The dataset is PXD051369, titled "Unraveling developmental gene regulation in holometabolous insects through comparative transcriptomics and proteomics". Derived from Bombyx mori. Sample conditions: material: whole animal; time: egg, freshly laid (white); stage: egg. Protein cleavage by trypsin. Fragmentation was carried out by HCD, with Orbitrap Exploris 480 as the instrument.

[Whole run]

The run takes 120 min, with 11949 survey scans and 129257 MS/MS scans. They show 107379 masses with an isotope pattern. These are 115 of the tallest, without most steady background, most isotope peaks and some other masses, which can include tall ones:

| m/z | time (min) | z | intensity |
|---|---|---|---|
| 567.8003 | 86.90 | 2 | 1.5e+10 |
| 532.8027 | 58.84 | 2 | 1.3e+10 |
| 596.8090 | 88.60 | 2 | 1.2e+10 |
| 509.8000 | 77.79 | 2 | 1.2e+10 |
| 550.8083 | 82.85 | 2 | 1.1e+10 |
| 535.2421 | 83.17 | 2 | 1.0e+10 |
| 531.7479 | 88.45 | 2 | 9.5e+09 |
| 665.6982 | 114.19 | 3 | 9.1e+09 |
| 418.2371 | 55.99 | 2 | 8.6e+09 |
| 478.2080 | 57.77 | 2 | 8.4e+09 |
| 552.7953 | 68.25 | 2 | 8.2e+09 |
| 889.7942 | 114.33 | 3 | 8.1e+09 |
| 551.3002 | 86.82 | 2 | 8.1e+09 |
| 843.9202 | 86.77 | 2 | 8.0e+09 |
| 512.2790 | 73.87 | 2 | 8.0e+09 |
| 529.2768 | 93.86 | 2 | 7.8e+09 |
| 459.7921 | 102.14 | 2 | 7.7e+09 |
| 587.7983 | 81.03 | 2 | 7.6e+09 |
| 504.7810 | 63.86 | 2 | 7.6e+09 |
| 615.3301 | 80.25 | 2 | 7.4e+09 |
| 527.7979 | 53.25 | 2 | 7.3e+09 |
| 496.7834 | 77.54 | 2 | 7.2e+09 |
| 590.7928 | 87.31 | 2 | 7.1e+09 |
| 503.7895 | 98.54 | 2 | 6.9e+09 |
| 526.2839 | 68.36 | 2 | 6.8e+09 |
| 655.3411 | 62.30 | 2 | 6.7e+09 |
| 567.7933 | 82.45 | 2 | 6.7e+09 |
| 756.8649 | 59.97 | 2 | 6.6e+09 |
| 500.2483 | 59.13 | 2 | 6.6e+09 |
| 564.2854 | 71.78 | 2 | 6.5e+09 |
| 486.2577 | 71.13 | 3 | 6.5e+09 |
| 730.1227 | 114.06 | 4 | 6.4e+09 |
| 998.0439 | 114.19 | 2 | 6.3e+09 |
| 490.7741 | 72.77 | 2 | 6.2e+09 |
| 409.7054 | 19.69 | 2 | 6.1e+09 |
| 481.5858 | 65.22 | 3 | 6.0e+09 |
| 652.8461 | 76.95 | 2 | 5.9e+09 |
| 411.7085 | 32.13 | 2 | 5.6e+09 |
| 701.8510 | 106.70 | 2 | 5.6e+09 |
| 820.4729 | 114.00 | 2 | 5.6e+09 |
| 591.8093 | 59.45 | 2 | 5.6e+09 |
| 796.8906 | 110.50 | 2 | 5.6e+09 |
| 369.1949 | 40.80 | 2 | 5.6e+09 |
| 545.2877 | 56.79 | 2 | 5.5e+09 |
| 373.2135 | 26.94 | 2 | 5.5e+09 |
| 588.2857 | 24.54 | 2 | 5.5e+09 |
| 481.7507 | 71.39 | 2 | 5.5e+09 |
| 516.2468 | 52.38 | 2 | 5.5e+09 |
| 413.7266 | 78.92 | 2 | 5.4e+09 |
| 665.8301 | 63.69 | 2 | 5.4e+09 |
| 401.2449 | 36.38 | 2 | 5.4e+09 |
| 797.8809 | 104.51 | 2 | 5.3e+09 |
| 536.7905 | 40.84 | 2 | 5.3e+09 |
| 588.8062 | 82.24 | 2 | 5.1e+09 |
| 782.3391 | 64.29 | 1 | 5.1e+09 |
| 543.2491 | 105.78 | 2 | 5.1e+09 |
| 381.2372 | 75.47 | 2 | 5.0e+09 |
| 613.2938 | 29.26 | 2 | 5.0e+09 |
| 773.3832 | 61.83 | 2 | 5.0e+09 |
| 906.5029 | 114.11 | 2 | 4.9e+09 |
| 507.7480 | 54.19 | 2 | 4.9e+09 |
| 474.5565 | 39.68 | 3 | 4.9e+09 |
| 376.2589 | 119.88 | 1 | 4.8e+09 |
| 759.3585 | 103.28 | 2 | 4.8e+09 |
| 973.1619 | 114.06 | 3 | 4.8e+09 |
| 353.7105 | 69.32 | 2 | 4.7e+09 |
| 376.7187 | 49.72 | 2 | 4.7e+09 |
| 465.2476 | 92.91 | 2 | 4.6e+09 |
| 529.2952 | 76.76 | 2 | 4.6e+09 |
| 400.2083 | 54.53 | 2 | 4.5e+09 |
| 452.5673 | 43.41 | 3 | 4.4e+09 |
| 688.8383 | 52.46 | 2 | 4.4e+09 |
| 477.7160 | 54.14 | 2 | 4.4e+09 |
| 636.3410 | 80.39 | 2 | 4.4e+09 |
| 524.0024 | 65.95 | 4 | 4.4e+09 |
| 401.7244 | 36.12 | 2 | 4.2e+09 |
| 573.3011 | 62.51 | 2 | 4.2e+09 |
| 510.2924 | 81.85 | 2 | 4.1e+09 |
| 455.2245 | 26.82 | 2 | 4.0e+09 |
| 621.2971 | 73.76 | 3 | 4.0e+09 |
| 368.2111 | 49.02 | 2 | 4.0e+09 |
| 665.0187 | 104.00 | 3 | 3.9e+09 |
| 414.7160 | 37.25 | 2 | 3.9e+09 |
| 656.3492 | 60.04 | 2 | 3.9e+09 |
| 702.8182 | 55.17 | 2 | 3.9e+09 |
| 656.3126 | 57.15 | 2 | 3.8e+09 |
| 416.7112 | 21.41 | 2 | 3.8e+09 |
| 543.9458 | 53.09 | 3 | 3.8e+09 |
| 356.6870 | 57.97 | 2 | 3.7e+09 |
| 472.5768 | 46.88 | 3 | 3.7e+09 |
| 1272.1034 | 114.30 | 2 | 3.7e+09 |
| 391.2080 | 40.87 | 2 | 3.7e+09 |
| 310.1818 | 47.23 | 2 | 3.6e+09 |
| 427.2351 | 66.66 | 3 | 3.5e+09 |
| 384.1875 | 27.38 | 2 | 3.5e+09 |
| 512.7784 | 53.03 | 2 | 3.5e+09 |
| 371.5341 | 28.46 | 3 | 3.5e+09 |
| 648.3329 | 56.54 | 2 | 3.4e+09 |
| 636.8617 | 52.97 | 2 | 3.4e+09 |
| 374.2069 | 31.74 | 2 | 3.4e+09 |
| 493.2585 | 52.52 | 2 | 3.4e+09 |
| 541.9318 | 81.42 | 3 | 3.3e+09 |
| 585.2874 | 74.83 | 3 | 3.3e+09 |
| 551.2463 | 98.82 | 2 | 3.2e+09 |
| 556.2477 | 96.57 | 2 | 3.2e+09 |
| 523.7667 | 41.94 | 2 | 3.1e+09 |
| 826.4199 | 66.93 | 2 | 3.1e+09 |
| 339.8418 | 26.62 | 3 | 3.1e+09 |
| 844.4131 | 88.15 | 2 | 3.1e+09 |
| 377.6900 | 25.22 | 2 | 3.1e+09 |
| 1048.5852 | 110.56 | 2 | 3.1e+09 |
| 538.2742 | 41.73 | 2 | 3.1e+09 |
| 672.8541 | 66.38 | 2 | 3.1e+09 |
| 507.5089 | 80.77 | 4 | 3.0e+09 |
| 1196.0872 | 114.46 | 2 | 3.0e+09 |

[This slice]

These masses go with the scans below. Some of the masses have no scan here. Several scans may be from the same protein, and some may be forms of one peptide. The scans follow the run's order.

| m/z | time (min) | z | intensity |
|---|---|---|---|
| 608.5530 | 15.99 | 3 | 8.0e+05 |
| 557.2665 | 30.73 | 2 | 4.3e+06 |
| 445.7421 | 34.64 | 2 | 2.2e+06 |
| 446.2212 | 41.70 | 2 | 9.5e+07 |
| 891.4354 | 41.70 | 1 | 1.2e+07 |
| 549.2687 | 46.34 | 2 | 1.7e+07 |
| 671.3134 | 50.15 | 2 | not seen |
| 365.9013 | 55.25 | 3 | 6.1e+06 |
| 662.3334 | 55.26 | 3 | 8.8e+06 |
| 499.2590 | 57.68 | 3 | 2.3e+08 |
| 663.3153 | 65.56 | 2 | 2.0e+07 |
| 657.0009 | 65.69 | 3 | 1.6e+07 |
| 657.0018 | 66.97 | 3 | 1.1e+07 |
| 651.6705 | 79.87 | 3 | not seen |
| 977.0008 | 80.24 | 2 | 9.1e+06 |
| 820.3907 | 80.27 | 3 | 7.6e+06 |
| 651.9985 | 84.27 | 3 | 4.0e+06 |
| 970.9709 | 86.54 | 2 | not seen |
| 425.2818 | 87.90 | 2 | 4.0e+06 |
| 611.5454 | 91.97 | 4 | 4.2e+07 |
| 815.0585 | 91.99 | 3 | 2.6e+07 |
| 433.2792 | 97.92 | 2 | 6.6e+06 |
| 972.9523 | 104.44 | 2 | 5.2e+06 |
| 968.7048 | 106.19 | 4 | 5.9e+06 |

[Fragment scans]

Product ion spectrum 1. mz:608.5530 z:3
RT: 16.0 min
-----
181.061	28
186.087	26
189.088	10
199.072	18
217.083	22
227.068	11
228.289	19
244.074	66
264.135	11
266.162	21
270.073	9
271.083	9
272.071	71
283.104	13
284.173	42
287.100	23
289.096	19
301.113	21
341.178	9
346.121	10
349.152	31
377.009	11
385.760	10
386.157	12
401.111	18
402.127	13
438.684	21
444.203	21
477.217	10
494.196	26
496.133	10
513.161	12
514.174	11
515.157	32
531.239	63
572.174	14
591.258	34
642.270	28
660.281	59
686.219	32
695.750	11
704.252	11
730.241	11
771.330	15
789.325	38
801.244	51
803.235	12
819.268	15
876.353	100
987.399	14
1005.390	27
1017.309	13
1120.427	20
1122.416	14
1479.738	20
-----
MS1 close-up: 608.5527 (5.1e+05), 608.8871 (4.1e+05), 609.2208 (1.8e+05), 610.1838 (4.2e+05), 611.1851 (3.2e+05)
Top candidate: QC[+57.0215]EDGNDESEESC[+57.0215]HK, almost certain
From: Serine protease nudel (692672, A0A8R2C6P3)
Peak annotations: internal-ES-CO = 189.088, internal-ES-H2O = 199.072, internal-ES = 217.083, y2-H2O = 266.162, b2-H2O = 271.083, b2-NH3 = 272.071, y2 = 284.173, internal-DGN = 287.100, b2 = 289.096, y6-H2O++ = 386.157, b3-NH3 = 401.111, internal-DGND = 402.127, y7++ = 438.684, y3 = 444.203, y8-H2O++ = 494.196, internal-ESC[+57.0215]H = 514.174, b4-H2O = 515.157, y4 = 531.239, b5-H2O = 572.174, y5-H2O = 642.270, y5 = 660.281, b6-H2O = 686.219, y6 = 789.325, b7-H2O = 801.244, b7 = 819.268, y7 = 876.353, y8-H2O = 987.399, y8 = 1005.390, b9-H2O = 1017.309, y9 = 1120.427

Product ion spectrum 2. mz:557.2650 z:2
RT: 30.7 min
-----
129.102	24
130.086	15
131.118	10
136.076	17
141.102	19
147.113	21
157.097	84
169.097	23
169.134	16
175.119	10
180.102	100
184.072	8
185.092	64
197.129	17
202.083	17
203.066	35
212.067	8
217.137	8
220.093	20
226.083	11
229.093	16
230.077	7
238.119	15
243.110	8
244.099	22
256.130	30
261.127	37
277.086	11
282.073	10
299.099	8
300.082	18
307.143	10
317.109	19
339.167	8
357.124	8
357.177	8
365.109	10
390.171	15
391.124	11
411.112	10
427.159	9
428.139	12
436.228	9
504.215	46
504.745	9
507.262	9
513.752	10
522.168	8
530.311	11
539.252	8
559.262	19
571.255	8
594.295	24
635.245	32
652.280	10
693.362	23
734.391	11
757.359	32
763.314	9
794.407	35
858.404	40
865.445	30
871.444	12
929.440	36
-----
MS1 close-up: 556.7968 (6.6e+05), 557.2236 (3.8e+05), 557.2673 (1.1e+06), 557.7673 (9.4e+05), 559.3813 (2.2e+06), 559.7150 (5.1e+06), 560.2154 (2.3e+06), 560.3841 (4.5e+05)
Top candidate: SPATYSNM[+15.9949]VK, almost certain
From: Serine protease nudel (692672, A0A8R2C6P3)
Peak annotations: y1-H2O = 129.102, y1-NH3 = 130.086, immonium Y = 136.076, y1 = 147.113, a2 = 157.097, b2 = 185.092, b3-H2O = 238.119, b3 = 256.130, b4-H2O = 339.167, b4 = 357.177, y9-H2O++ = 504.745, y4 = 507.262, y9++ = 513.752, y5 = 594.295, y6-CH4SO = 693.362, y6 = 757.359, y7-CH4SO = 794.407, y7 = 858.404, y8-CH4SO = 865.445, y8 = 929.440

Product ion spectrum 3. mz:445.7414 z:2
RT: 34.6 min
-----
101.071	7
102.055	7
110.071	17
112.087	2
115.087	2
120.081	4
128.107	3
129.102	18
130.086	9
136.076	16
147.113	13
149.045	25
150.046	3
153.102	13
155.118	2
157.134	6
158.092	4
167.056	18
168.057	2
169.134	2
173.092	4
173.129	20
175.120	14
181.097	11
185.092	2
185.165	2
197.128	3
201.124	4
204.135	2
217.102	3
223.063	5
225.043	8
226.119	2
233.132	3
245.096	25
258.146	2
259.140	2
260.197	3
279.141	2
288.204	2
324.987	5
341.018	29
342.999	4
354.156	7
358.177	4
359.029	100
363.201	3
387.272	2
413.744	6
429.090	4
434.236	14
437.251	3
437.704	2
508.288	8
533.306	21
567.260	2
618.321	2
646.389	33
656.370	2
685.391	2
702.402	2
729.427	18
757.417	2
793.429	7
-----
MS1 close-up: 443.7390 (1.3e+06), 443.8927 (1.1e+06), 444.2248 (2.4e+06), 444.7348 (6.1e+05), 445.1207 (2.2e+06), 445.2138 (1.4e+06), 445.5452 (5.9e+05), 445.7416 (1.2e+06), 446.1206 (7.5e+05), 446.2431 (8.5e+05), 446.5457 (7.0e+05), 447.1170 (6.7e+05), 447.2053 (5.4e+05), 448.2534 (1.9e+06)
Top candidate: PM[+15.9949]IVASTR, almost certain
From: Serine protease nudel (692672, A0A8R2C6P3)
Peak annotations: immonium R-NH3 = 112.087, y1-NH3 = 158.092, y1 = 175.120, b2-CH4SO = 181.097, a2 = 217.102, b2 = 245.096, internal-VAS = 258.146, y2-NH3 = 259.140, b3 = 358.177, y3 = 363.201, p-CH4SO++ = 413.744, y4 = 434.236, y5 = 533.306, y6 = 646.389, y7-CH4SO = 729.427, y7 = 793.429

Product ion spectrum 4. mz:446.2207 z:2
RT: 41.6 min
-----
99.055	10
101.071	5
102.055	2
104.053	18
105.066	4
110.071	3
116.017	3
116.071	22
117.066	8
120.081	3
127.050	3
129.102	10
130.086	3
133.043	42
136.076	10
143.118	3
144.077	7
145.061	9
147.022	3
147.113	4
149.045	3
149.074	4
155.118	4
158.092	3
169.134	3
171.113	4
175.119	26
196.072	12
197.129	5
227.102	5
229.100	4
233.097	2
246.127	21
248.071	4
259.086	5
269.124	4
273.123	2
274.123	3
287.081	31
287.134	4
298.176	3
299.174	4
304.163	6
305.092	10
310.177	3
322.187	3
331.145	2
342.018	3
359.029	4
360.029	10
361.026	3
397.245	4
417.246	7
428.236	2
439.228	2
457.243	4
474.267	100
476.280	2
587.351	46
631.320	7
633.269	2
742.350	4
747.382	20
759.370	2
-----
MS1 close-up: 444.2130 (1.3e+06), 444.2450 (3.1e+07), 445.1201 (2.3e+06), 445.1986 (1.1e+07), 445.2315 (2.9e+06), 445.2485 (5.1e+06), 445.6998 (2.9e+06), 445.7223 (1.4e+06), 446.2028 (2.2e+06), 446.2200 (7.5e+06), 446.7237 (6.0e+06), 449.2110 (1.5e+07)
Top candidate: GSC[+57.0215]IGLER, almost certain
From: Serine protease nudel (692672, A0A8R2C6P3)
Peak annotations: immonium E = 102.055, a2 = 117.066, b2-H2O = 127.050, immonium C(cam) = 133.043, internal-IG-CO = 143.118, b2 = 145.061, y1-NH3 = 158.092, internal-IG = 171.113, y1 = 175.119, internal-C[+57.0215]I-CO = 246.127, internal-SC[+57.0215] = 248.071, internal-C[+57.0215]I = 274.123, b3-H2O = 287.081, y2-NH3 = 287.134, y2 = 304.163, b3 = 305.092, internal-C[+57.0215]IG = 331.145, y3 = 417.246, y4-NH3 = 457.243, y4 = 474.267, y5 = 587.351, y6 = 747.382

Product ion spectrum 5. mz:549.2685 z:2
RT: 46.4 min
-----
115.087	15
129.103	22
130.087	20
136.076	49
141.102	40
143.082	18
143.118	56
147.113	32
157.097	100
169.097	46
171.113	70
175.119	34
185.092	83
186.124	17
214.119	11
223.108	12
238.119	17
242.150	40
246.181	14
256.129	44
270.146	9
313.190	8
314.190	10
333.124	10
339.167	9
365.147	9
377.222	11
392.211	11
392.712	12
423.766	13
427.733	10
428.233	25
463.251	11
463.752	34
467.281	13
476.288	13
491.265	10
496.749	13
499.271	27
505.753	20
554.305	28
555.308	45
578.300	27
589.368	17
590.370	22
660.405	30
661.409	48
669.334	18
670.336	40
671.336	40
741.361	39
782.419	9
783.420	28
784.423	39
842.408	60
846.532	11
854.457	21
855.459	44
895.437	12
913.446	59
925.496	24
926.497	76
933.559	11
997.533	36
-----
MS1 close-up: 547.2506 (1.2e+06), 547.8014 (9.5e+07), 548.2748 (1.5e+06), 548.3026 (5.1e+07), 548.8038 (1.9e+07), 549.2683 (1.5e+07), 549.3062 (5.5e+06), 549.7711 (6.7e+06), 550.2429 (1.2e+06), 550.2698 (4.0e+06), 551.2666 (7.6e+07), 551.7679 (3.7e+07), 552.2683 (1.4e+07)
Against scan 2, this peptide measures about 15.99 Da lighter. Recurring here: scan 2's b2, b3 and y1. Shifted by that mass: scan 2's y4 to 491.265, y5 to 578.300, y6 to 741.361, y7 to 842.408, y8 to 913.446.
Top candidate: SPATYSNMVK, almost certain
From: Serine protease nudel (692672, A0A8R2C6P3)
Peak annotations: y1-H2O = 129.103, y1-NH3 = 130.087, immonium Y = 136.076, y1 = 147.113, a2 = 157.097, b2 = 185.092, b3-H2O = 238.119, y2 = 246.181, b3 = 256.129, internal-PAT = 270.146, internal-SNM = 333.124, b4-H2O = 339.167, internal-YSN = 365.147, y3 = 377.222, y4 = 491.265, y9-H2O++ = 496.749, y9++ = 505.753, y5 = 578.300, y6 = 741.361, y7 = 842.408, y8-H2O = 895.437, y8 = 913.446

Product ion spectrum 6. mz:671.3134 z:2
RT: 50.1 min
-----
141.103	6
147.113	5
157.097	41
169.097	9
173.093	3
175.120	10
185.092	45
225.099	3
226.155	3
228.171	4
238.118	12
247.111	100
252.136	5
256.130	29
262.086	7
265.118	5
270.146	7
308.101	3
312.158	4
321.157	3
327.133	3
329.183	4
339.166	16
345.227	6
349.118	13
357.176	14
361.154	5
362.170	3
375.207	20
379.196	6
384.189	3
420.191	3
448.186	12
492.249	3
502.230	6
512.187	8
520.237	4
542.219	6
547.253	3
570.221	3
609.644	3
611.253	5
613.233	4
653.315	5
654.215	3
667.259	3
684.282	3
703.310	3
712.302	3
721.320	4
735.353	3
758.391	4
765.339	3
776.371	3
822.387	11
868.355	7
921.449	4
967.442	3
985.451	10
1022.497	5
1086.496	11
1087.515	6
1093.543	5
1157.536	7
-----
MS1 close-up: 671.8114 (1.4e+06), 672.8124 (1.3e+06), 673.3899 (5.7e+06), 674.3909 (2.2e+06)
Against scan 2, this peptide measures about 228.10 Da heavier. The peaks in common include scan 2's b2, b3 and b4. Shifted by that mass: that scan's y1 to 375.207 (y3 here), y4 to 735.353 (y6 here), y5 to 822.387 (y7 here), y6 to 985.451 (y8 here), y7 to 1086.496 (y9 here).
Top candidate: SPATYSNM[+15.9949]VKPM, almost certain
From: Serine protease nudel (692672, A0A8R2C6P3)
Peak annotations: internal-PA-CO = 141.103, a2 = 157.097, internal-PA = 169.097, internal-AT = 173.093, b2 = 185.092, internal-KP = 226.155, internal-VK = 228.171, b3-H2O = 238.118, y2 = 247.111, internal-PAT-H2O = 252.136, b3 = 256.130, internal-NM[+15.9949] = 262.086, internal-TY = 265.118, internal-PAT = 270.146, a4 = 329.183, b4-H2O = 339.166, internal-SNM[+15.9949] = 349.118, b4 = 357.176, internal-NM[+15.9949]V = 361.154, y3 = 375.207, internal-SNM[+15.9949]V = 448.186, a5 = 492.249, b5-H2O = 502.230, b5 = 520.237, b7-H2O = 703.310, b7 = 721.320, y6 = 735.353, y7-CH4SO = 758.391, y7 = 822.387, b8 = 868.355, y8-CH4SO = 921.449, y8-H2O = 967.442, y8 = 985.451, y9-CH4SO = 1022.497, y9 = 1086.496, y10-CH4SO = 1093.543, y10 = 1157.536

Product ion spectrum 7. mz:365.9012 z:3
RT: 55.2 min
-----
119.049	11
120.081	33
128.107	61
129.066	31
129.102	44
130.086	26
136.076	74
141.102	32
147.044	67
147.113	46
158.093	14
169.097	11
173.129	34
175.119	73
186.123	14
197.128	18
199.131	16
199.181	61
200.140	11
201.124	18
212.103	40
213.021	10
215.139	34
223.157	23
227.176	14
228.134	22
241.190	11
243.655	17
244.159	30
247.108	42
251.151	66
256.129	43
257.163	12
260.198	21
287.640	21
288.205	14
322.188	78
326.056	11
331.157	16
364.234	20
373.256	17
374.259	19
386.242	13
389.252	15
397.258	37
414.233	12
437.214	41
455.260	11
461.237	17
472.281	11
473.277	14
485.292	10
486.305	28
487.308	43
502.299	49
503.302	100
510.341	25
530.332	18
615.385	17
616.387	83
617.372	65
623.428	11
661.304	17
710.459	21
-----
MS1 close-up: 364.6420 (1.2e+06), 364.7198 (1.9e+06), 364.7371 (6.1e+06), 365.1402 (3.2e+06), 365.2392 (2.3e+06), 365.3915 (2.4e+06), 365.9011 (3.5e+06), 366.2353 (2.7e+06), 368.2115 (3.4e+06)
Top candidate: SK[+57.0215]ISLLHLK, about even; else [+57.0215]-SKISLLHLK, less likely
From: Serine protease nudel (692672, A0A8R2C6P3), if the peptide is right
Peak annotations for the leading candidate: y1-H2O = 129.102, y1-NH3 = 130.086, y1 = 147.113, y3++ = 199.131, b4-H2O++ = 228.134, b2-NH3 = 256.129, y2 = 260.198, b3 = 386.242, y3 = 397.258, b4-H2O = 455.260, b4 = 473.277, y4 = 510.341, y5 = 623.428, y6 = 710.459

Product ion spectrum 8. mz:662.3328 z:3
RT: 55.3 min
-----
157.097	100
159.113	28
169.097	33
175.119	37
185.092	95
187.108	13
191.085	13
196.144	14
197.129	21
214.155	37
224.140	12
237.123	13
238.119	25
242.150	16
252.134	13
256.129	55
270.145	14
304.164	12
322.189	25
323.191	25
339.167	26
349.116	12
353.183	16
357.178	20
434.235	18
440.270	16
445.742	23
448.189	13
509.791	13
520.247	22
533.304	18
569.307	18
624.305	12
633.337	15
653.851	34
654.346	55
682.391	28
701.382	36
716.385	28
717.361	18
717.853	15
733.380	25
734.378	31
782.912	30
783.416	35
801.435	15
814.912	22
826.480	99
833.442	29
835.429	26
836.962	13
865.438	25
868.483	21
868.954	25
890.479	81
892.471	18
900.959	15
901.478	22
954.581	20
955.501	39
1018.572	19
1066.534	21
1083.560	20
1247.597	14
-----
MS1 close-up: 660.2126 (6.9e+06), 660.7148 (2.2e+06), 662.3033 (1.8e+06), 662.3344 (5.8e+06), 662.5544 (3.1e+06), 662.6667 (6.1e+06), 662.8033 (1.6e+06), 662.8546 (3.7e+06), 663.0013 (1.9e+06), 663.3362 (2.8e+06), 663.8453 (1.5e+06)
Compared with scan 6, this peptide measures about 643.36 Da heavier. The peaks in common include scan 6's b2, b3, b4 and b5. Moved by the same mass: that scan's y2 to 890.479 (y8 here), y3 to 1018.572 (y9 here).
Top candidate: SPATYSNM[+15.9949]VKPM[+15.9949]IVASTR, almost certain
From: Serine protease nudel (692672, A0A8R2C6P3)
Peak annotations: a2 = 157.097, y1 = 175.119, b2 = 185.092, b3-H2O = 238.119, internal-PAT-H2O = 252.134, b3 = 256.129, internal-PAT = 270.145, b4-H2O = 339.167, internal-SNM[+15.9949] = 349.116, b4 = 357.178, y4 = 434.235, y8++ = 445.742, internal-SNM[+15.9949]V = 448.189, y9++ = 509.791, b5 = 520.247, y5 = 533.304, y13-CH4SO++ = 701.382, y13++ = 733.380, y14-CH4SO++ = 782.912, y14-CH4SO++ isotope = 783.416, y14++ = 814.912, y8-CH4SO = 826.480, y15-CH4SO++ = 833.442, y15++ = 865.438, y16-CH4SO++ = 868.954, y8 = 890.479, y16++ = 900.959, y9-CH4SO = 954.581, y9 = 1018.572

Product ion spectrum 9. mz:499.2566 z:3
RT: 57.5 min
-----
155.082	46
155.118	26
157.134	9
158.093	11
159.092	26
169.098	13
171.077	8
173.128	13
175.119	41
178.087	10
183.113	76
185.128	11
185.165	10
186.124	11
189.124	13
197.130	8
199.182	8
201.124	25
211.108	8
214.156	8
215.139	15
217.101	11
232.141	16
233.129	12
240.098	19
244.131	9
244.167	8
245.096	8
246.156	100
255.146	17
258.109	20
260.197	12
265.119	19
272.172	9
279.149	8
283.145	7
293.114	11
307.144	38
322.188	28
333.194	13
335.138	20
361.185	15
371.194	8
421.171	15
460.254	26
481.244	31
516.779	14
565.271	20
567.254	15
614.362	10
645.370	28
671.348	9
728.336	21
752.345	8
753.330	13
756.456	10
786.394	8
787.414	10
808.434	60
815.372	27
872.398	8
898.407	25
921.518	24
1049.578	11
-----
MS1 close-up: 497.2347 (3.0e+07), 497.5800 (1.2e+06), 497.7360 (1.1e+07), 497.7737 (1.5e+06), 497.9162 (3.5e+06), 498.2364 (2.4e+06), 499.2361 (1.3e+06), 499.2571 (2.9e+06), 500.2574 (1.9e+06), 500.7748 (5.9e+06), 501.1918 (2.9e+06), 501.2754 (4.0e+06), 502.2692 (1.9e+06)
Top candidate: GPYEQIYK[+57.0215]VDAR, highly likely
From: Serine protease nudel (692672, A0A8R2C6P3)
Peak annotations: b2 = 155.082, y1-NH3 = 158.093, y1 = 175.119, y2 = 246.156, y3 = 361.185, internal-EQI = 371.194, internal-YEQ = 421.171, y4 = 460.254, y8-NH3++ = 516.779, y5 = 645.370, y10++ = 671.348, y6 = 808.434, y7 = 921.518, y8 = 1049.578

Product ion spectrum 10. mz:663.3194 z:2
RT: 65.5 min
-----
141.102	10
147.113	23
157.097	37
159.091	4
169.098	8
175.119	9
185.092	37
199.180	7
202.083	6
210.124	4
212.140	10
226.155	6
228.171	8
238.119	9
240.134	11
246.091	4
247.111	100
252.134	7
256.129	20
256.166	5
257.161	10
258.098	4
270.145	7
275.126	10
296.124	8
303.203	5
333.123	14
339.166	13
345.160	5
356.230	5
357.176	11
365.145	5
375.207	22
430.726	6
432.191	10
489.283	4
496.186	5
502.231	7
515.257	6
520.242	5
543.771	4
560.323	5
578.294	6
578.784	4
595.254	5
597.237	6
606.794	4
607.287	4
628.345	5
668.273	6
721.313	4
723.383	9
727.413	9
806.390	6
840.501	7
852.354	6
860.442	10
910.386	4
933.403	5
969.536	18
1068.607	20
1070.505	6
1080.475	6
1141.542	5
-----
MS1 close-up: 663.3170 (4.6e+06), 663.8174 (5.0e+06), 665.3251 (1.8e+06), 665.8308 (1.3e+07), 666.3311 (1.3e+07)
Relative to scan 6, this peptide measures about 15.99 Da lighter. The peaks in common include scan 6's b2, b3, b4, b5, b7, y2 and y3. Shifted by that mass: scan 6's b8 to 852.354, y7 to 806.390, y9 to 1070.505, y10 to 1141.542.
Top candidate: SPATYSNMVKPM, highly likely
From: Serine protease nudel (692672, A0A8R2C6P3)
Peak annotations: internal-PA-CO = 141.102, a2 = 157.097, internal-PA = 169.098, b2 = 185.092, internal-SN = 202.083, internal-KP = 226.155, internal-VK = 228.171, b3-H2O = 238.119, internal-NM = 246.091, y2 = 247.111, internal-PAT-H2O = 252.134, b3 = 256.129, internal-PAT = 270.145, internal-SNM = 333.123, b4-H2O = 339.166, internal-NMV = 345.160, b4 = 357.176, internal-YSN = 365.145, y3 = 375.207, internal-SNMV = 432.191, internal-YSNM = 496.186, b5-H2O = 502.231, b5 = 520.242, b7 = 721.313, y7 = 806.390, b8 = 852.354, b9-H2O = 933.403, y9 = 1070.505, y10 = 1141.542

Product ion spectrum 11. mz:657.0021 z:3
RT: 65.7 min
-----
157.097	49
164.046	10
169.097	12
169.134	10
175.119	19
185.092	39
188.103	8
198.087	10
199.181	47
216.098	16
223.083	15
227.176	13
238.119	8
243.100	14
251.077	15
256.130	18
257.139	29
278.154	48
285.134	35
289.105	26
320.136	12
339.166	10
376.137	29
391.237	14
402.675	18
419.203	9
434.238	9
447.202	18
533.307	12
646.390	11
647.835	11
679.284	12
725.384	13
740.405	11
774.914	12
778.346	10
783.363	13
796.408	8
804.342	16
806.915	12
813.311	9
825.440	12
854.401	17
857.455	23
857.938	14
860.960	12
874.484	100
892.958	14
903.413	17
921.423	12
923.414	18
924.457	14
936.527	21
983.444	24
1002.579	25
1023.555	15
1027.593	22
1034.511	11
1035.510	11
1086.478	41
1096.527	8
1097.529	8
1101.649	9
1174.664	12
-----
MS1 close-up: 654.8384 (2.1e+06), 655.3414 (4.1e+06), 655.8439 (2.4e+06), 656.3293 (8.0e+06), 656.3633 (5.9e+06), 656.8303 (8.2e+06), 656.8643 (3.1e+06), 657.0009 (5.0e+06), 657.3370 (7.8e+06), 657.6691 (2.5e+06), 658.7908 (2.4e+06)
Compared with scan 8, this peptide measures about 15.99 Da lighter. The peaks in common include scan 8's b2, b3, y1, y4 and y5. Shifted by that mass, divided by the ion's charge: scan 8's y8 to 874.484, y9 to 1002.579, y13++ to 725.384, y14++ to 806.915, y16++ to 892.958.
Top candidate: SPATYSNM[+15.9949]VKPMIVASTR, almost certain
From: Serine protease nudel (692672, A0A8R2C6P3)
Peak annotations: a2 = 157.097, y1 = 175.119, b2 = 185.092, b3-H2O = 238.119, b3 = 256.130, b4-H2O = 339.166, y4 = 434.238, y5 = 533.307, y6 = 646.390, y13++ = 725.384, y14-CH4SO++ = 774.914, y14++ = 806.915, y8-NH3 = 857.455, y16-CH4SO++ = 860.960, y8 = 874.484, y16++ = 892.958, y9 = 1002.579, y10 = 1101.649

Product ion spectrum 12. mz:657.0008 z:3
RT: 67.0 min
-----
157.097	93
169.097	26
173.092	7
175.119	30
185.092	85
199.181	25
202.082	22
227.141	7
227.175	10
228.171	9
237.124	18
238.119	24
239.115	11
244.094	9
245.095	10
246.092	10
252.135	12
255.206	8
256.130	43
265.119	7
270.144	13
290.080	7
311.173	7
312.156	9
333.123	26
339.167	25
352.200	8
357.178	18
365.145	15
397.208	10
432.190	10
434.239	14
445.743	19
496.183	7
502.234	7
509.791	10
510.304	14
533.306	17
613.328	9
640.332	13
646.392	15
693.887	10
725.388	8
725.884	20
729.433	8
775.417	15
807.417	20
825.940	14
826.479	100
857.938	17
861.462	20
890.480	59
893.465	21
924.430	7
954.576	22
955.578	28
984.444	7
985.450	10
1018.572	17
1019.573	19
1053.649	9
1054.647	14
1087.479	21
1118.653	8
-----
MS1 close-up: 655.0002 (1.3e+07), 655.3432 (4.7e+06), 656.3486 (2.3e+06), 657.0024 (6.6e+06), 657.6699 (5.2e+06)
Same precursor as scan 11. A modification may sit on another residue here, which would move the fragments between the two sites. Recurring here: scan 11's b2, b3, y1, y4, y5, y6 and y13++.
Top candidate: SPATYSNMVKPM[+15.9949]IVASTR, almost certain
From: Serine protease nudel (692672, A0A8R2C6P3)
Peak annotations: a2 = 157.097, internal-PA = 169.097, internal-AT = 173.092, y1 = 175.119, b2 = 185.092, internal-SN = 202.082, internal-VK = 228.171, internal-TY-CO = 237.124, b3-H2O = 238.119, internal-PM[+15.9949] = 245.095, internal-NM = 246.092, internal-PAT-H2O = 252.135, b3 = 256.130, internal-TY = 265.119, internal-PAT = 270.144, internal-SNM = 333.123, b4-H2O = 339.167, b4 = 357.178, internal-YSN = 365.145, internal-SNMV = 432.190, y4 = 434.239, y8++ = 445.743, b5-H2O = 502.234, y9++ = 509.791, y5 = 533.306, y6 = 646.392, y13++ = 725.388, y7-H2O = 775.417, y8-CH4SO = 826.479, y8 = 890.480, y9-CH4SO = 954.576, y9 = 1018.572, y9 isotope = 1019.573, y10-CH4SO = 1053.649

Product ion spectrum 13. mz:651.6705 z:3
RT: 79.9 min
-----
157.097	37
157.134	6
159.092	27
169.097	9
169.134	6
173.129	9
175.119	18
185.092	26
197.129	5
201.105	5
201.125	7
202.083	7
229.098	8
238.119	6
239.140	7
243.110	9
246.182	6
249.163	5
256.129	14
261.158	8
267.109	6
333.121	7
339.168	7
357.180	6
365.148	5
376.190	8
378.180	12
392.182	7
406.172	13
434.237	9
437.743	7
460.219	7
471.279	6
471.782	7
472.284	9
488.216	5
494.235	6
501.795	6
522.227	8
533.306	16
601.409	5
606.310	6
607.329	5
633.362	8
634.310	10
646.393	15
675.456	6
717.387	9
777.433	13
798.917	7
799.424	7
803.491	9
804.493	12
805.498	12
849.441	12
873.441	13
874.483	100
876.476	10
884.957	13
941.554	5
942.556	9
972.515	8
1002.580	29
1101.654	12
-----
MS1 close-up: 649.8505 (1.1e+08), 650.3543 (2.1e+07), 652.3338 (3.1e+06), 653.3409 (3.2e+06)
Relative to scan 12, this peptide measures about 15.99 Da lighter. Shared peaks include that scan's b2, b3, b4, y1, y4, y5 and y6. Moved by the same mass, divided by the ion's charge: scan 12's y8 to 874.483, y8++ to 437.743, y9 to 1002.580, y9++ to 501.795, y13++ to 717.387.
Top candidate: SPATYSNMVKPMIVASTR, almost certain
From: Serine protease nudel (692672, A0A8R2C6P3)
Peak annotations: a2 = 157.097, internal-PA = 169.097, y1 = 175.119, b2 = 185.092, internal-SN = 202.083, b3-H2O = 238.119, b3 = 256.129, internal-SNM = 333.121, b4-H2O = 339.168, b4 = 357.180, internal-YSN = 365.148, y4 = 434.237, y8++ = 437.743, y9++ = 501.795, y5 = 533.306, y6 = 646.393, y13++ = 717.387, y7 = 777.433, y14++ = 798.917, y14++ isotope = 799.424, y15++ = 849.441, y8 = 874.483, y16++ = 884.957, y9 = 1002.580, y10 = 1101.654

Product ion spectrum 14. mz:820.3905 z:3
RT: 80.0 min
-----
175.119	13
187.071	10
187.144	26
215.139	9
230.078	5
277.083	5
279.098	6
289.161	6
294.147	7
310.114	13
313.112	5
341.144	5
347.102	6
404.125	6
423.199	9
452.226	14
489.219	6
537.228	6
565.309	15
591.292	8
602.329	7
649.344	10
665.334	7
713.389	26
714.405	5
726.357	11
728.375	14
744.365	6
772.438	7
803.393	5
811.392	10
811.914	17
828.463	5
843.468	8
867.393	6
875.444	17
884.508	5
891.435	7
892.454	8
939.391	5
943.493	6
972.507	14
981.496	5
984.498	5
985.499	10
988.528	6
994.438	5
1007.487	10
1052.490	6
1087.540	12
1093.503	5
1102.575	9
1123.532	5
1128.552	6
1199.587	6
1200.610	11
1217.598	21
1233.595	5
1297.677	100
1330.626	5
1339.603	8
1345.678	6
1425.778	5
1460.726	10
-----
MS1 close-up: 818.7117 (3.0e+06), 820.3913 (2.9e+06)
Top candidate: GEC[+57.0215]GIGDHILATDIDNLKNEM[+15.9949]K, almost certain
From: Serine protease nudel (692672, A0A8R2C6P3)
Peak annotations: b2 = 187.071, y2 = 294.147, internal-GDH = 310.114, b3 = 347.102, b4 = 404.125, y3 = 423.199, y4 = 537.228, y5 = 665.334, y7-CH4SO = 828.463, y7-NH3 = 875.444, y7 = 892.454, b9 = 939.391, y8-CH4SO = 943.493, y8 = 1007.487, b10 = 1052.490, y9-H2O = 1102.575, b11 = 1123.532, y20-NH3++ = 1128.552, y10-H2O = 1217.598, b13 = 1339.603

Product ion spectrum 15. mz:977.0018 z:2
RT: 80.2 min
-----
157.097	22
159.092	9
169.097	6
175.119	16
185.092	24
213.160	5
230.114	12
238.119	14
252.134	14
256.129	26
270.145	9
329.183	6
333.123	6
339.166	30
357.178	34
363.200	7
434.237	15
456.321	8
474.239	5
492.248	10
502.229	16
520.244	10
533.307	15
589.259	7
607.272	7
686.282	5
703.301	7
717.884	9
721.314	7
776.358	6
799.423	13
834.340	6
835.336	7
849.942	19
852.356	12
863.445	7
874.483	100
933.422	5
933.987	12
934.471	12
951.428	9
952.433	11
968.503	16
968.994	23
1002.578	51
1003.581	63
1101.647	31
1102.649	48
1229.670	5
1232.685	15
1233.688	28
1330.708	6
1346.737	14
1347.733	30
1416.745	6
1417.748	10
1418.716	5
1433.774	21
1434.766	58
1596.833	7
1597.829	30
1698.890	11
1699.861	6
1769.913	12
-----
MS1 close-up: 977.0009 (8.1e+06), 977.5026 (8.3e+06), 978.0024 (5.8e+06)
Same neutral mass as scan 13, in a different charge state and at about the same time. Recurring here: scan 13's b3, b4, y1, y4, y5, y8, y9 and y10.
Top candidate: SPATYSNMVKPMIVASTR, almost certain
From: Serine protease nudel (692672, A0A8R2C6P3)
Peak annotations: a2 = 157.097, internal-PA = 169.097, y1 = 175.119, b2 = 185.092, internal-IV = 213.160, b3-H2O = 238.119, internal-PAT-H2O = 252.134, b3 = 256.129, internal-PAT = 270.145, a4 = 329.183, internal-SNM = 333.123, b4-H2O = 339.166, b4 = 357.178, y3 = 363.200, y4 = 434.237, a5 = 492.248, b5-H2O = 502.229, b5 = 520.244, y5 = 533.307, b6-H2O = 589.259, b6 = 607.272, b7-H2O = 703.301, b7 = 721.314, b8-H2O = 834.340, b8-NH3 = 835.336, b8 = 852.356, y8 = 874.483, b9-H2O = 933.422, b9 = 951.428, b9 isotope = 952.433, y9 = 1002.578, y9 isotope = 1003.581, y10 = 1101.647, y11 = 1232.685, y12 = 1346.737, y13-NH3 = 1416.745, y13 = 1433.774, y14 = 1596.833

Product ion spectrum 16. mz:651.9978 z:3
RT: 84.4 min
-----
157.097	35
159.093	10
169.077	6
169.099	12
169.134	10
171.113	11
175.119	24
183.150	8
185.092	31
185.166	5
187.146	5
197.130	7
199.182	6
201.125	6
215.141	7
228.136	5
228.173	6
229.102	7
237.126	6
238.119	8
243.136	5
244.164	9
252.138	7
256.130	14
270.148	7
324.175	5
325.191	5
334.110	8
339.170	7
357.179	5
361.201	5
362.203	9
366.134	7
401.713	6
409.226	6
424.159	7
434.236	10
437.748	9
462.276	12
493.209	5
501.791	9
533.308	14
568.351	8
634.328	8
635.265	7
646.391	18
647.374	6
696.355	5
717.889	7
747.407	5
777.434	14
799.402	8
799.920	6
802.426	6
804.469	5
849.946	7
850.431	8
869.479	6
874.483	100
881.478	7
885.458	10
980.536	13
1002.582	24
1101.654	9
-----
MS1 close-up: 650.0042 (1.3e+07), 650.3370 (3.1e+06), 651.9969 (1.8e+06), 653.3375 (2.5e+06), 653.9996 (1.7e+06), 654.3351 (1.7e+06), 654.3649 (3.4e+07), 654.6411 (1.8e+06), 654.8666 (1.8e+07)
Relative to scan 13, this peptide measures about 0.98 Da heavier. Recurring here: scan 13's y5, y6, y7, y8, y8++, y9, y9++ and y10. Moved by the same mass, divided by the ion's charge: scan 13's y13++ to 717.889, y14++ to 799.402, y15++ to 849.946, y16++ to 885.458.
Top candidate: SPATYSN[+0.9840]MVKPMIVASTR, highly likely
From: Serine protease nudel (692672, A0A8R2C6P3)
Peak annotations: a2 = 157.097, internal-PA = 169.099, internal-VA = 171.113, y1 = 175.119, b2 = 185.092, a3 = 228.136, internal-VK = 228.173, internal-PM = 229.102, b3-H2O = 238.119, internal-PAT-H2O = 252.138, b3 = 256.130, internal-PAT = 270.148, internal-SN[+0.9840]M = 334.110, b4-H2O = 339.170, b4 = 357.179, internal-YSN[+0.9840] = 366.134, y4 = 434.236, y8++ = 437.748, y9++ = 501.791, y5 = 533.308, y6 = 646.391, y13++ = 717.889, y7 = 777.434, y14++ = 799.402, y15++ = 849.946, y8 = 874.483, y16++ = 885.458, y9 = 1002.582, y10 = 1101.654

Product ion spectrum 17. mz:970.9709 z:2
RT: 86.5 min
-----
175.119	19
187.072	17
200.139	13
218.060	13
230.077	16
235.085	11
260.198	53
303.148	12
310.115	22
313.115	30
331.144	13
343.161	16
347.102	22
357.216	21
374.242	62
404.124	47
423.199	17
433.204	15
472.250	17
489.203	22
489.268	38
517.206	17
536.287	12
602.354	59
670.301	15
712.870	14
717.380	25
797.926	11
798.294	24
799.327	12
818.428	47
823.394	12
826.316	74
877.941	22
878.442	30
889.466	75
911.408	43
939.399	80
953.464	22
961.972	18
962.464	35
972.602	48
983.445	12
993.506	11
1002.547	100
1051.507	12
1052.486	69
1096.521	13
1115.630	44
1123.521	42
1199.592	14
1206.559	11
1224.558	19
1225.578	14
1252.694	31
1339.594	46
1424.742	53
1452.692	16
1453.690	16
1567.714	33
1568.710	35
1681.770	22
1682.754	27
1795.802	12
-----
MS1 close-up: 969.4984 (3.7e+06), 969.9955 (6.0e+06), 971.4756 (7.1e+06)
Relative to scan 14, the neutral mass is about 518.22 Da lighter. Shared peaks include scan 14's b2, b3, b4, b9, b10, b11 and b13. Shifted by that mass: that scan's y8 to 489.268 (y4 here).
Top candidate: GEC[+57.0215]GIGDHILATDIDNLK, almost certain
From: Serine protease nudel (692672, A0A8R2C6P3)
Peak annotations: b2 = 187.072, internal-C[+57.0215]G = 218.060, internal-DN = 230.077, y2 = 260.198, internal-GDH = 310.115, internal-C[+57.0215]GI = 331.144, internal-IDN = 343.161, b3 = 347.102, y3-NH3 = 357.216, y3 = 374.242, b4 = 404.124, internal-IGDH = 423.199, y4 = 489.268, b5 = 517.206, y5 = 602.354, b13++ = 670.301, y13++ = 712.870, y6 = 717.380, y15++ = 797.926, y7 = 818.428, b8 = 826.316, y16++ = 877.941, y16++ isotope = 878.442, y8 = 889.466, a9 = 911.408, b9 = 939.399, p-H2O++ = 961.972, p-NH3++ = 962.464, y9 = 1002.547, b10 = 1052.486, y10 = 1115.630, b11 = 1123.521, b12-H2O = 1206.559, b12 = 1224.558, y11 = 1252.694, b13 = 1339.594, y13 = 1424.742, b14 = 1452.692, b14 isotope = 1453.690, b15 = 1567.714, b15 isotope = 1568.710

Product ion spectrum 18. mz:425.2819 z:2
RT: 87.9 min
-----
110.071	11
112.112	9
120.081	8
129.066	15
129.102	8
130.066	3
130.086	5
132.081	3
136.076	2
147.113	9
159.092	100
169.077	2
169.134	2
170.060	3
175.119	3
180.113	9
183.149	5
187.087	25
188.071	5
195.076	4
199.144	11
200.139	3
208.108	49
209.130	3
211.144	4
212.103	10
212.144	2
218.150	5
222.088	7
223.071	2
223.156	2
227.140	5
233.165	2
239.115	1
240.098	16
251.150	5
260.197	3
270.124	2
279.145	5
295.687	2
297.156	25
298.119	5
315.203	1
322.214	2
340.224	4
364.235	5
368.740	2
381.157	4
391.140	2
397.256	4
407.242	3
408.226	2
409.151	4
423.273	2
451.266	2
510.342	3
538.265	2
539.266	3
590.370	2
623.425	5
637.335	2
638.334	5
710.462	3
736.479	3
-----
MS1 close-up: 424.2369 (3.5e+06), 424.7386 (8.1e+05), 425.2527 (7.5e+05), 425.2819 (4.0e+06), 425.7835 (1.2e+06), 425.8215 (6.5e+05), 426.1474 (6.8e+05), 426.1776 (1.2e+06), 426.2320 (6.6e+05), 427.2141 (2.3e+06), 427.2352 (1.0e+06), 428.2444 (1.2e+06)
Top candidate: [+26.0157]-ISLLHLK, about even
From: Serine protease nudel (692672, A0A8R2C6P3), if the peptide is right
Peak annotations: immonium H = 110.071, a1 = 112.112, y1-H2O = 129.102, y1-NH3 = 130.086, y1 = 147.113, a2 = 199.144, b2-H2O = 209.130, b2 = 227.140, y2 = 260.197, b5++ = 295.687, b3-H2O = 322.214, b3 = 340.224, y3 = 397.256, y4 = 510.342, b5 = 590.370, y5 = 623.425, y6 = 710.462

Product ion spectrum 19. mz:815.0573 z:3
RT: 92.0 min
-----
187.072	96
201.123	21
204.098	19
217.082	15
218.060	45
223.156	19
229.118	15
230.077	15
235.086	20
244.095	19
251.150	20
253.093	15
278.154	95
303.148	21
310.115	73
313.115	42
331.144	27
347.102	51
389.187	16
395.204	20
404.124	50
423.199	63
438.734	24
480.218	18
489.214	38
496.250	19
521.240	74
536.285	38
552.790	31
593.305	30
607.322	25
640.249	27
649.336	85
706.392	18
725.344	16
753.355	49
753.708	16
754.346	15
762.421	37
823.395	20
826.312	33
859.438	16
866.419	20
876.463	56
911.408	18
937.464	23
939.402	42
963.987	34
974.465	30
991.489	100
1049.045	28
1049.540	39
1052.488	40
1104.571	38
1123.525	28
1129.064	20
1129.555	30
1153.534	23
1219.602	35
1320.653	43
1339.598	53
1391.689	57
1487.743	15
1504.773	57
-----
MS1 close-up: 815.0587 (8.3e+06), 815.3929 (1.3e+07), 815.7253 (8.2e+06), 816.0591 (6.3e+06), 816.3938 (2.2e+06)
Compared with scan 14, this peptide measures about 16.00 Da lighter. The peaks in common include that scan's b2, b3, b4, b9, b10, b11 and b13. Shifted by that mass: that scan's y2 to 278.154, y4 to 521.240, y5 to 649.336, y7 to 876.463, y8 to 991.489.
Top candidate: GEC[+57.0215]GIGDHILATDIDNLKNEMK, almost certain
From: Serine protease nudel (692672, A0A8R2C6P3)
Peak annotations: b2 = 187.072, internal-DI-CO = 201.123, internal-TD = 217.082, internal-C[+57.0215]G = 218.060, internal-HI-CO = 223.156, internal-DI = 229.118, internal-DN = 230.077, internal-NE = 244.095, internal-HI = 251.150, internal-DH = 253.093, y2 = 278.154, internal-GDH = 310.115, internal-C[+57.0215]GI = 331.144, b3 = 347.102, y3-H2O = 389.187, b4 = 404.124, internal-IGDH = 423.199, y7++ = 438.734, y8++ = 496.250, y4 = 521.240, y9++ = 552.790, y5 = 649.336, y6 = 762.421, b8 = 826.312, y7-NH3 = 859.438, y7 = 876.463, a9 = 911.408, b9 = 939.402, y17++ = 963.987, y8-NH3 = 974.465, y8 = 991.489, y19++ = 1049.045, y19++ isotope = 1049.540, b10 = 1052.488, y9 = 1104.571, b11 = 1123.525, y20++ = 1129.064, y10 = 1219.602, y11 = 1320.653, b13 = 1339.598, y12 = 1391.689, y13-NH3 = 1487.743, y13 = 1504.773

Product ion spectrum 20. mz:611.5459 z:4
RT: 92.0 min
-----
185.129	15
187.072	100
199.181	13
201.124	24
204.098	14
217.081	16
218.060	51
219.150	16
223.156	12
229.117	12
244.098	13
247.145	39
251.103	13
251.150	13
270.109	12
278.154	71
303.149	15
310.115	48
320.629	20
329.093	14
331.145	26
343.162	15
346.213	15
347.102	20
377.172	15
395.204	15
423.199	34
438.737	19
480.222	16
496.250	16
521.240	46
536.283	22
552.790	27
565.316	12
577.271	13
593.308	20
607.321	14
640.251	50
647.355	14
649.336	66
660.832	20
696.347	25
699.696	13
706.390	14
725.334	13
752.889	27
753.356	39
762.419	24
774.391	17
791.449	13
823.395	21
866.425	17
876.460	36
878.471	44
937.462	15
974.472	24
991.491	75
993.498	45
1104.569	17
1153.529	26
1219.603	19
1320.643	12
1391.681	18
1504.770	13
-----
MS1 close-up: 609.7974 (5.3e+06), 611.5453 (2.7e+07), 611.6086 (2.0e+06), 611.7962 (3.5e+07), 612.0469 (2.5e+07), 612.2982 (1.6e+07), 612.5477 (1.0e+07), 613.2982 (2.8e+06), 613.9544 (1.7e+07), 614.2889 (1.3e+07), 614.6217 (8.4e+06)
Same neutral mass as scan 19, in a different charge state and at about the same time. Shared peaks include scan 19's y8, y8++, y9, y9++, y10, y11, y12 and y13.
Top candidate: GEC[+57.0215]GIGDHILATDIDNLKNEMK, almost certain
From: Serine protease nudel (692672, A0A8R2C6P3)
Peak annotations: internal-LA = 185.129, b2 = 187.072, internal-DI-CO = 201.124, y3++ = 204.098, internal-TD = 217.081, internal-C[+57.0215]G = 218.060, internal-HI-CO = 223.156, internal-DI = 229.117, internal-HI = 251.150, y2 = 278.154, internal-GDH = 310.115, b3-H2O = 329.093, internal-C[+57.0215]GI = 331.145, internal-IDN = 343.162, b3 = 347.102, internal-IGDH = 423.199, y7++ = 438.737, y8++ = 496.250, y4 = 521.240, y9++ = 552.790, y5 = 649.336, y11++ = 660.832, y12++ = 696.347, y19+++ = 699.696, y13++ = 752.889, y6 = 762.419, y7 = 876.460, y8-NH3 = 974.472, y8 = 991.491, y9 = 1104.569, y10 = 1219.603, y11 = 1320.643, y12 = 1391.681, y13 = 1504.770

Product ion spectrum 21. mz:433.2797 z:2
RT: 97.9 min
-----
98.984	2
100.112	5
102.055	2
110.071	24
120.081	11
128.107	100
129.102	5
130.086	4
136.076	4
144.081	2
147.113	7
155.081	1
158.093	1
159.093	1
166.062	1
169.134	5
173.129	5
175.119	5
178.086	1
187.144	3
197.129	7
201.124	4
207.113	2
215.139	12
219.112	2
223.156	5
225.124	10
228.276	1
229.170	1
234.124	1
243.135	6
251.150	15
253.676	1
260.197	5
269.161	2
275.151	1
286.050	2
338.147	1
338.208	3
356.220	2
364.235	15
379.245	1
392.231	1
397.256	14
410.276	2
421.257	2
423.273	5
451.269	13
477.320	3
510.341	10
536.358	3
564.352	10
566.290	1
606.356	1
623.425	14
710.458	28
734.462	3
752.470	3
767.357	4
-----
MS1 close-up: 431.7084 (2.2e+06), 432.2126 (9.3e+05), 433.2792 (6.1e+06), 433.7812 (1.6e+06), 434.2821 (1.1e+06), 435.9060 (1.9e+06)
Top candidate: [+42.0106]-ISLLHLK, highly likely
From: Serine protease nudel (692672, A0A8R2C6P3)
Peak annotations: immonium H = 110.071, a1 = 128.107, y1-H2O = 129.102, y1-NH3 = 130.086, y1 = 147.113, internal-SL-CO = 173.129, internal-SL = 201.124, a2 = 215.139, internal-LH-CO = 223.156, b2-H2O = 225.124, b2 = 243.135, internal-LH = 251.150, y2 = 260.197, b3-H2O = 338.208, b3 = 356.220, internal-LLH = 364.235, y3-H2O = 379.245, y3 = 397.256, internal-SLLH = 451.269, internal-LLHL = 477.320, y4 = 510.341, b5 = 606.356, y5 = 623.425, y6 = 710.458

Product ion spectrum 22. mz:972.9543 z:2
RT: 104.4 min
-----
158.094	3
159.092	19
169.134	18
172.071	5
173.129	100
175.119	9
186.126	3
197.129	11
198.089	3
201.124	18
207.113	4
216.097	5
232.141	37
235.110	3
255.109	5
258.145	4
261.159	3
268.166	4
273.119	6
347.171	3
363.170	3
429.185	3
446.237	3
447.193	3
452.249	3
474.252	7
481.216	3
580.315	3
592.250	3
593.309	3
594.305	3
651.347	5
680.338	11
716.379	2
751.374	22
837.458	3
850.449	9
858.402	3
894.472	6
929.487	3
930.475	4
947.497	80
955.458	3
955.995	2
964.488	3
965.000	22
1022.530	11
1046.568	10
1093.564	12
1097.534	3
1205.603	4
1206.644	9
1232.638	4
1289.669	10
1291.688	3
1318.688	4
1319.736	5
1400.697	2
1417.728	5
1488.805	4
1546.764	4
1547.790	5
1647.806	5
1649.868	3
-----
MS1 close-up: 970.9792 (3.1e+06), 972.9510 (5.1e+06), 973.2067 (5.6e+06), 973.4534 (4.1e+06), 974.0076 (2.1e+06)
Top candidate: C[+57.0215]HTEQGWVPVASFVDGR, almost certain
From: Serine protease nudel (692672, A0A8R2C6P3)
Peak annotations: y1-NH3 = 158.094, immonium W = 159.092, internal-VP-CO = 169.134, y1 = 175.119, internal-VP = 197.129, internal-SF-CO = 207.113, y2 = 232.141, internal-SF = 235.110, internal-VAS = 258.145, internal-PVA = 268.166, y3 = 347.171, y4 = 446.237, y9++ = 474.252, y5 = 593.309, y6 = 680.338, y7 = 751.374, y8 = 850.449, y9-H2O = 929.487, y9-NH3 = 930.475, y9 = 947.497, y10 = 1046.568, y11 = 1232.638, y12 = 1289.669, y13-NH3 = 1400.697, y13 = 1417.728, y14 = 1546.764, y15 = 1647.806

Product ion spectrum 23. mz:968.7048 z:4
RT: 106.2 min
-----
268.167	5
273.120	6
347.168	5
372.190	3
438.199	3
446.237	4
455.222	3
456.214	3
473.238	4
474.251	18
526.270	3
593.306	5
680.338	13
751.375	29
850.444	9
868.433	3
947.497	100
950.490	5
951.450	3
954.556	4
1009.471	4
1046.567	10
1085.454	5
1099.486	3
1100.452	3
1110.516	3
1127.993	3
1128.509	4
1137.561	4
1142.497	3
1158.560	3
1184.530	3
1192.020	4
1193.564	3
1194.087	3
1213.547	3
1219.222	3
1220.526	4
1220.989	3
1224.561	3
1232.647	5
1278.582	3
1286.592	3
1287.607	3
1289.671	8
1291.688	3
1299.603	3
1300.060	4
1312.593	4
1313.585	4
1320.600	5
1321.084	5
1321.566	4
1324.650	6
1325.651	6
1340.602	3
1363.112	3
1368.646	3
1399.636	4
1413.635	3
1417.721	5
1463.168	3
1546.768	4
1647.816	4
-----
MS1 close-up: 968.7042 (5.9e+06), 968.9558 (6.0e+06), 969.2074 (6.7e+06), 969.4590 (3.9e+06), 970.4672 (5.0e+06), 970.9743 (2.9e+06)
Against scan 22, this peptide measures about 1926.90 Da heavier. Recurring here: that scan's y9, y9++, y10, y11, y12, y13, y14 and y15.
Top candidate: SIGNTAGMTSNHEWAGIISC[+57.0215]HTEQGWVPVASFVDGR, highly likely
From: Serine protease nudel (692672, A0A8R2C6P3)
Peak annotations: internal-PVA = 268.167, internal-GNT = 273.120, y3 = 347.168, b4 = 372.190, y4 = 446.237, b5-H2O = 455.222, b5-NH3 = 456.214, b5 = 473.238, y9++ = 474.251, y5 = 593.306, y6 = 680.338, y7 = 751.375, y8 = 850.444, y9 = 947.497, y10 = 1046.567, y34+++ = 1224.561, y11 = 1232.647, y12 = 1289.671, b26++ = 1413.635, y13 = 1417.721, b27++ = 1463.168, y14 = 1546.768, y15 = 1647.816

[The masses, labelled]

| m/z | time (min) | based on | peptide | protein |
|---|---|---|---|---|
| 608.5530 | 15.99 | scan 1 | QC[+57.0215]EDGNDESEESC[+57.0215]HK | Serine protease nudel (A0A8R2C6P3) |
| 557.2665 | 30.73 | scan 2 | SPATYSNM[+15.9949]VK | Serine protease nudel (A0A8R2C6P3) |
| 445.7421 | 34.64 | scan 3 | PM[+15.9949]IVASTR | Serine protease nudel (A0A8R2C6P3) |
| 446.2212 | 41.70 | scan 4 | GSC[+57.0215]IGLER | Serine protease nudel (A0A8R2C6P3) |
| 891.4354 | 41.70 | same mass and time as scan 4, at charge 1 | GSC[+57.0215]IGLER | Serine protease nudel (A0A8R2C6P3) |
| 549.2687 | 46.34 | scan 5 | SPATYSNMVK | Serine protease nudel (A0A8R2C6P3) |
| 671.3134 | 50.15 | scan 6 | SPATYSNM[+15.9949]VKPM | Serine protease nudel (A0A8R2C6P3) |
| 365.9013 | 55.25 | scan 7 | SK[+57.0215]ISLLHLK (uncertain) | Serine protease nudel (A0A8R2C6P3), if the peptide is right |
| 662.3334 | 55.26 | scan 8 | SPATYSNM[+15.9949]VKPM[+15.9949]IVASTR | Serine protease nudel (A0A8R2C6P3) |
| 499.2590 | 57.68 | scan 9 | GPYEQIYK[+57.0215]VDAR | Serine protease nudel (A0A8R2C6P3) |
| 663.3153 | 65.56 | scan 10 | SPATYSNMVKPM | Serine protease nudel (A0A8R2C6P3) |
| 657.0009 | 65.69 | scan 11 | SPATYSNM[+15.9949]VKPMIVASTR | Serine protease nudel (A0A8R2C6P3) |
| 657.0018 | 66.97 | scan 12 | SPATYSNMVKPM[+15.9949]IVASTR | Serine protease nudel (A0A8R2C6P3) |
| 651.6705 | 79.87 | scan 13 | SPATYSNMVKPMIVASTR | Serine protease nudel (A0A8R2C6P3) |
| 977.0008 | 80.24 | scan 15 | SPATYSNMVKPMIVASTR | Serine protease nudel (A0A8R2C6P3) |
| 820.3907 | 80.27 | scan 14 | GEC[+57.0215]GIGDHILATDIDNLKNEM[+15.9949]K | Serine protease nudel (A0A8R2C6P3) |
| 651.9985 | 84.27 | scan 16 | SPATYSN[+0.9840]MVKPMIVASTR | Serine protease nudel (A0A8R2C6P3) |
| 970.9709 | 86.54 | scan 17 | GEC[+57.0215]GIGDHILATDIDNLK | Serine protease nudel (A0A8R2C6P3) |
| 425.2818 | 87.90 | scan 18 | [+26.0157]-ISLLHLK (uncertain) | Serine protease nudel (A0A8R2C6P3), if the peptide is right |
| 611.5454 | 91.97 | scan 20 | GEC[+57.0215]GIGDHILATDIDNLKNEMK | Serine protease nudel (A0A8R2C6P3) |
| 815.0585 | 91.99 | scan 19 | GEC[+57.0215]GIGDHILATDIDNLKNEMK | Serine protease nudel (A0A8R2C6P3) |
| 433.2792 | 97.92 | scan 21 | [+42.0106]-ISLLHLK | Serine protease nudel (A0A8R2C6P3) |
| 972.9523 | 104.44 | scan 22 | C[+57.0215]HTEQGWVPVASFVDGR | Serine protease nudel (A0A8R2C6P3) |
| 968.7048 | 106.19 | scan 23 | SIGNTAGMTSNHEWAGIISC[+57.0215]HTEQGWVPVASFVDGR | Serine protease nudel (A0A8R2C6P3) |

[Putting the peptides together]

- Scans 1, 2, 3, 4, 5, 6, 8, 9, 10, 11, 12, 13, 14, 15, 16, 17, 19, 20, 21, 22 and 23: 12 peptides of Serine protease nudel (692672, A0A8R2C6P3). These scans cover residues 1577-1588, 1596-1620, 1663-1720, 1748-1755 and 1762-1776 of its 2014 residues. Scans 7 and 18 may belong here too.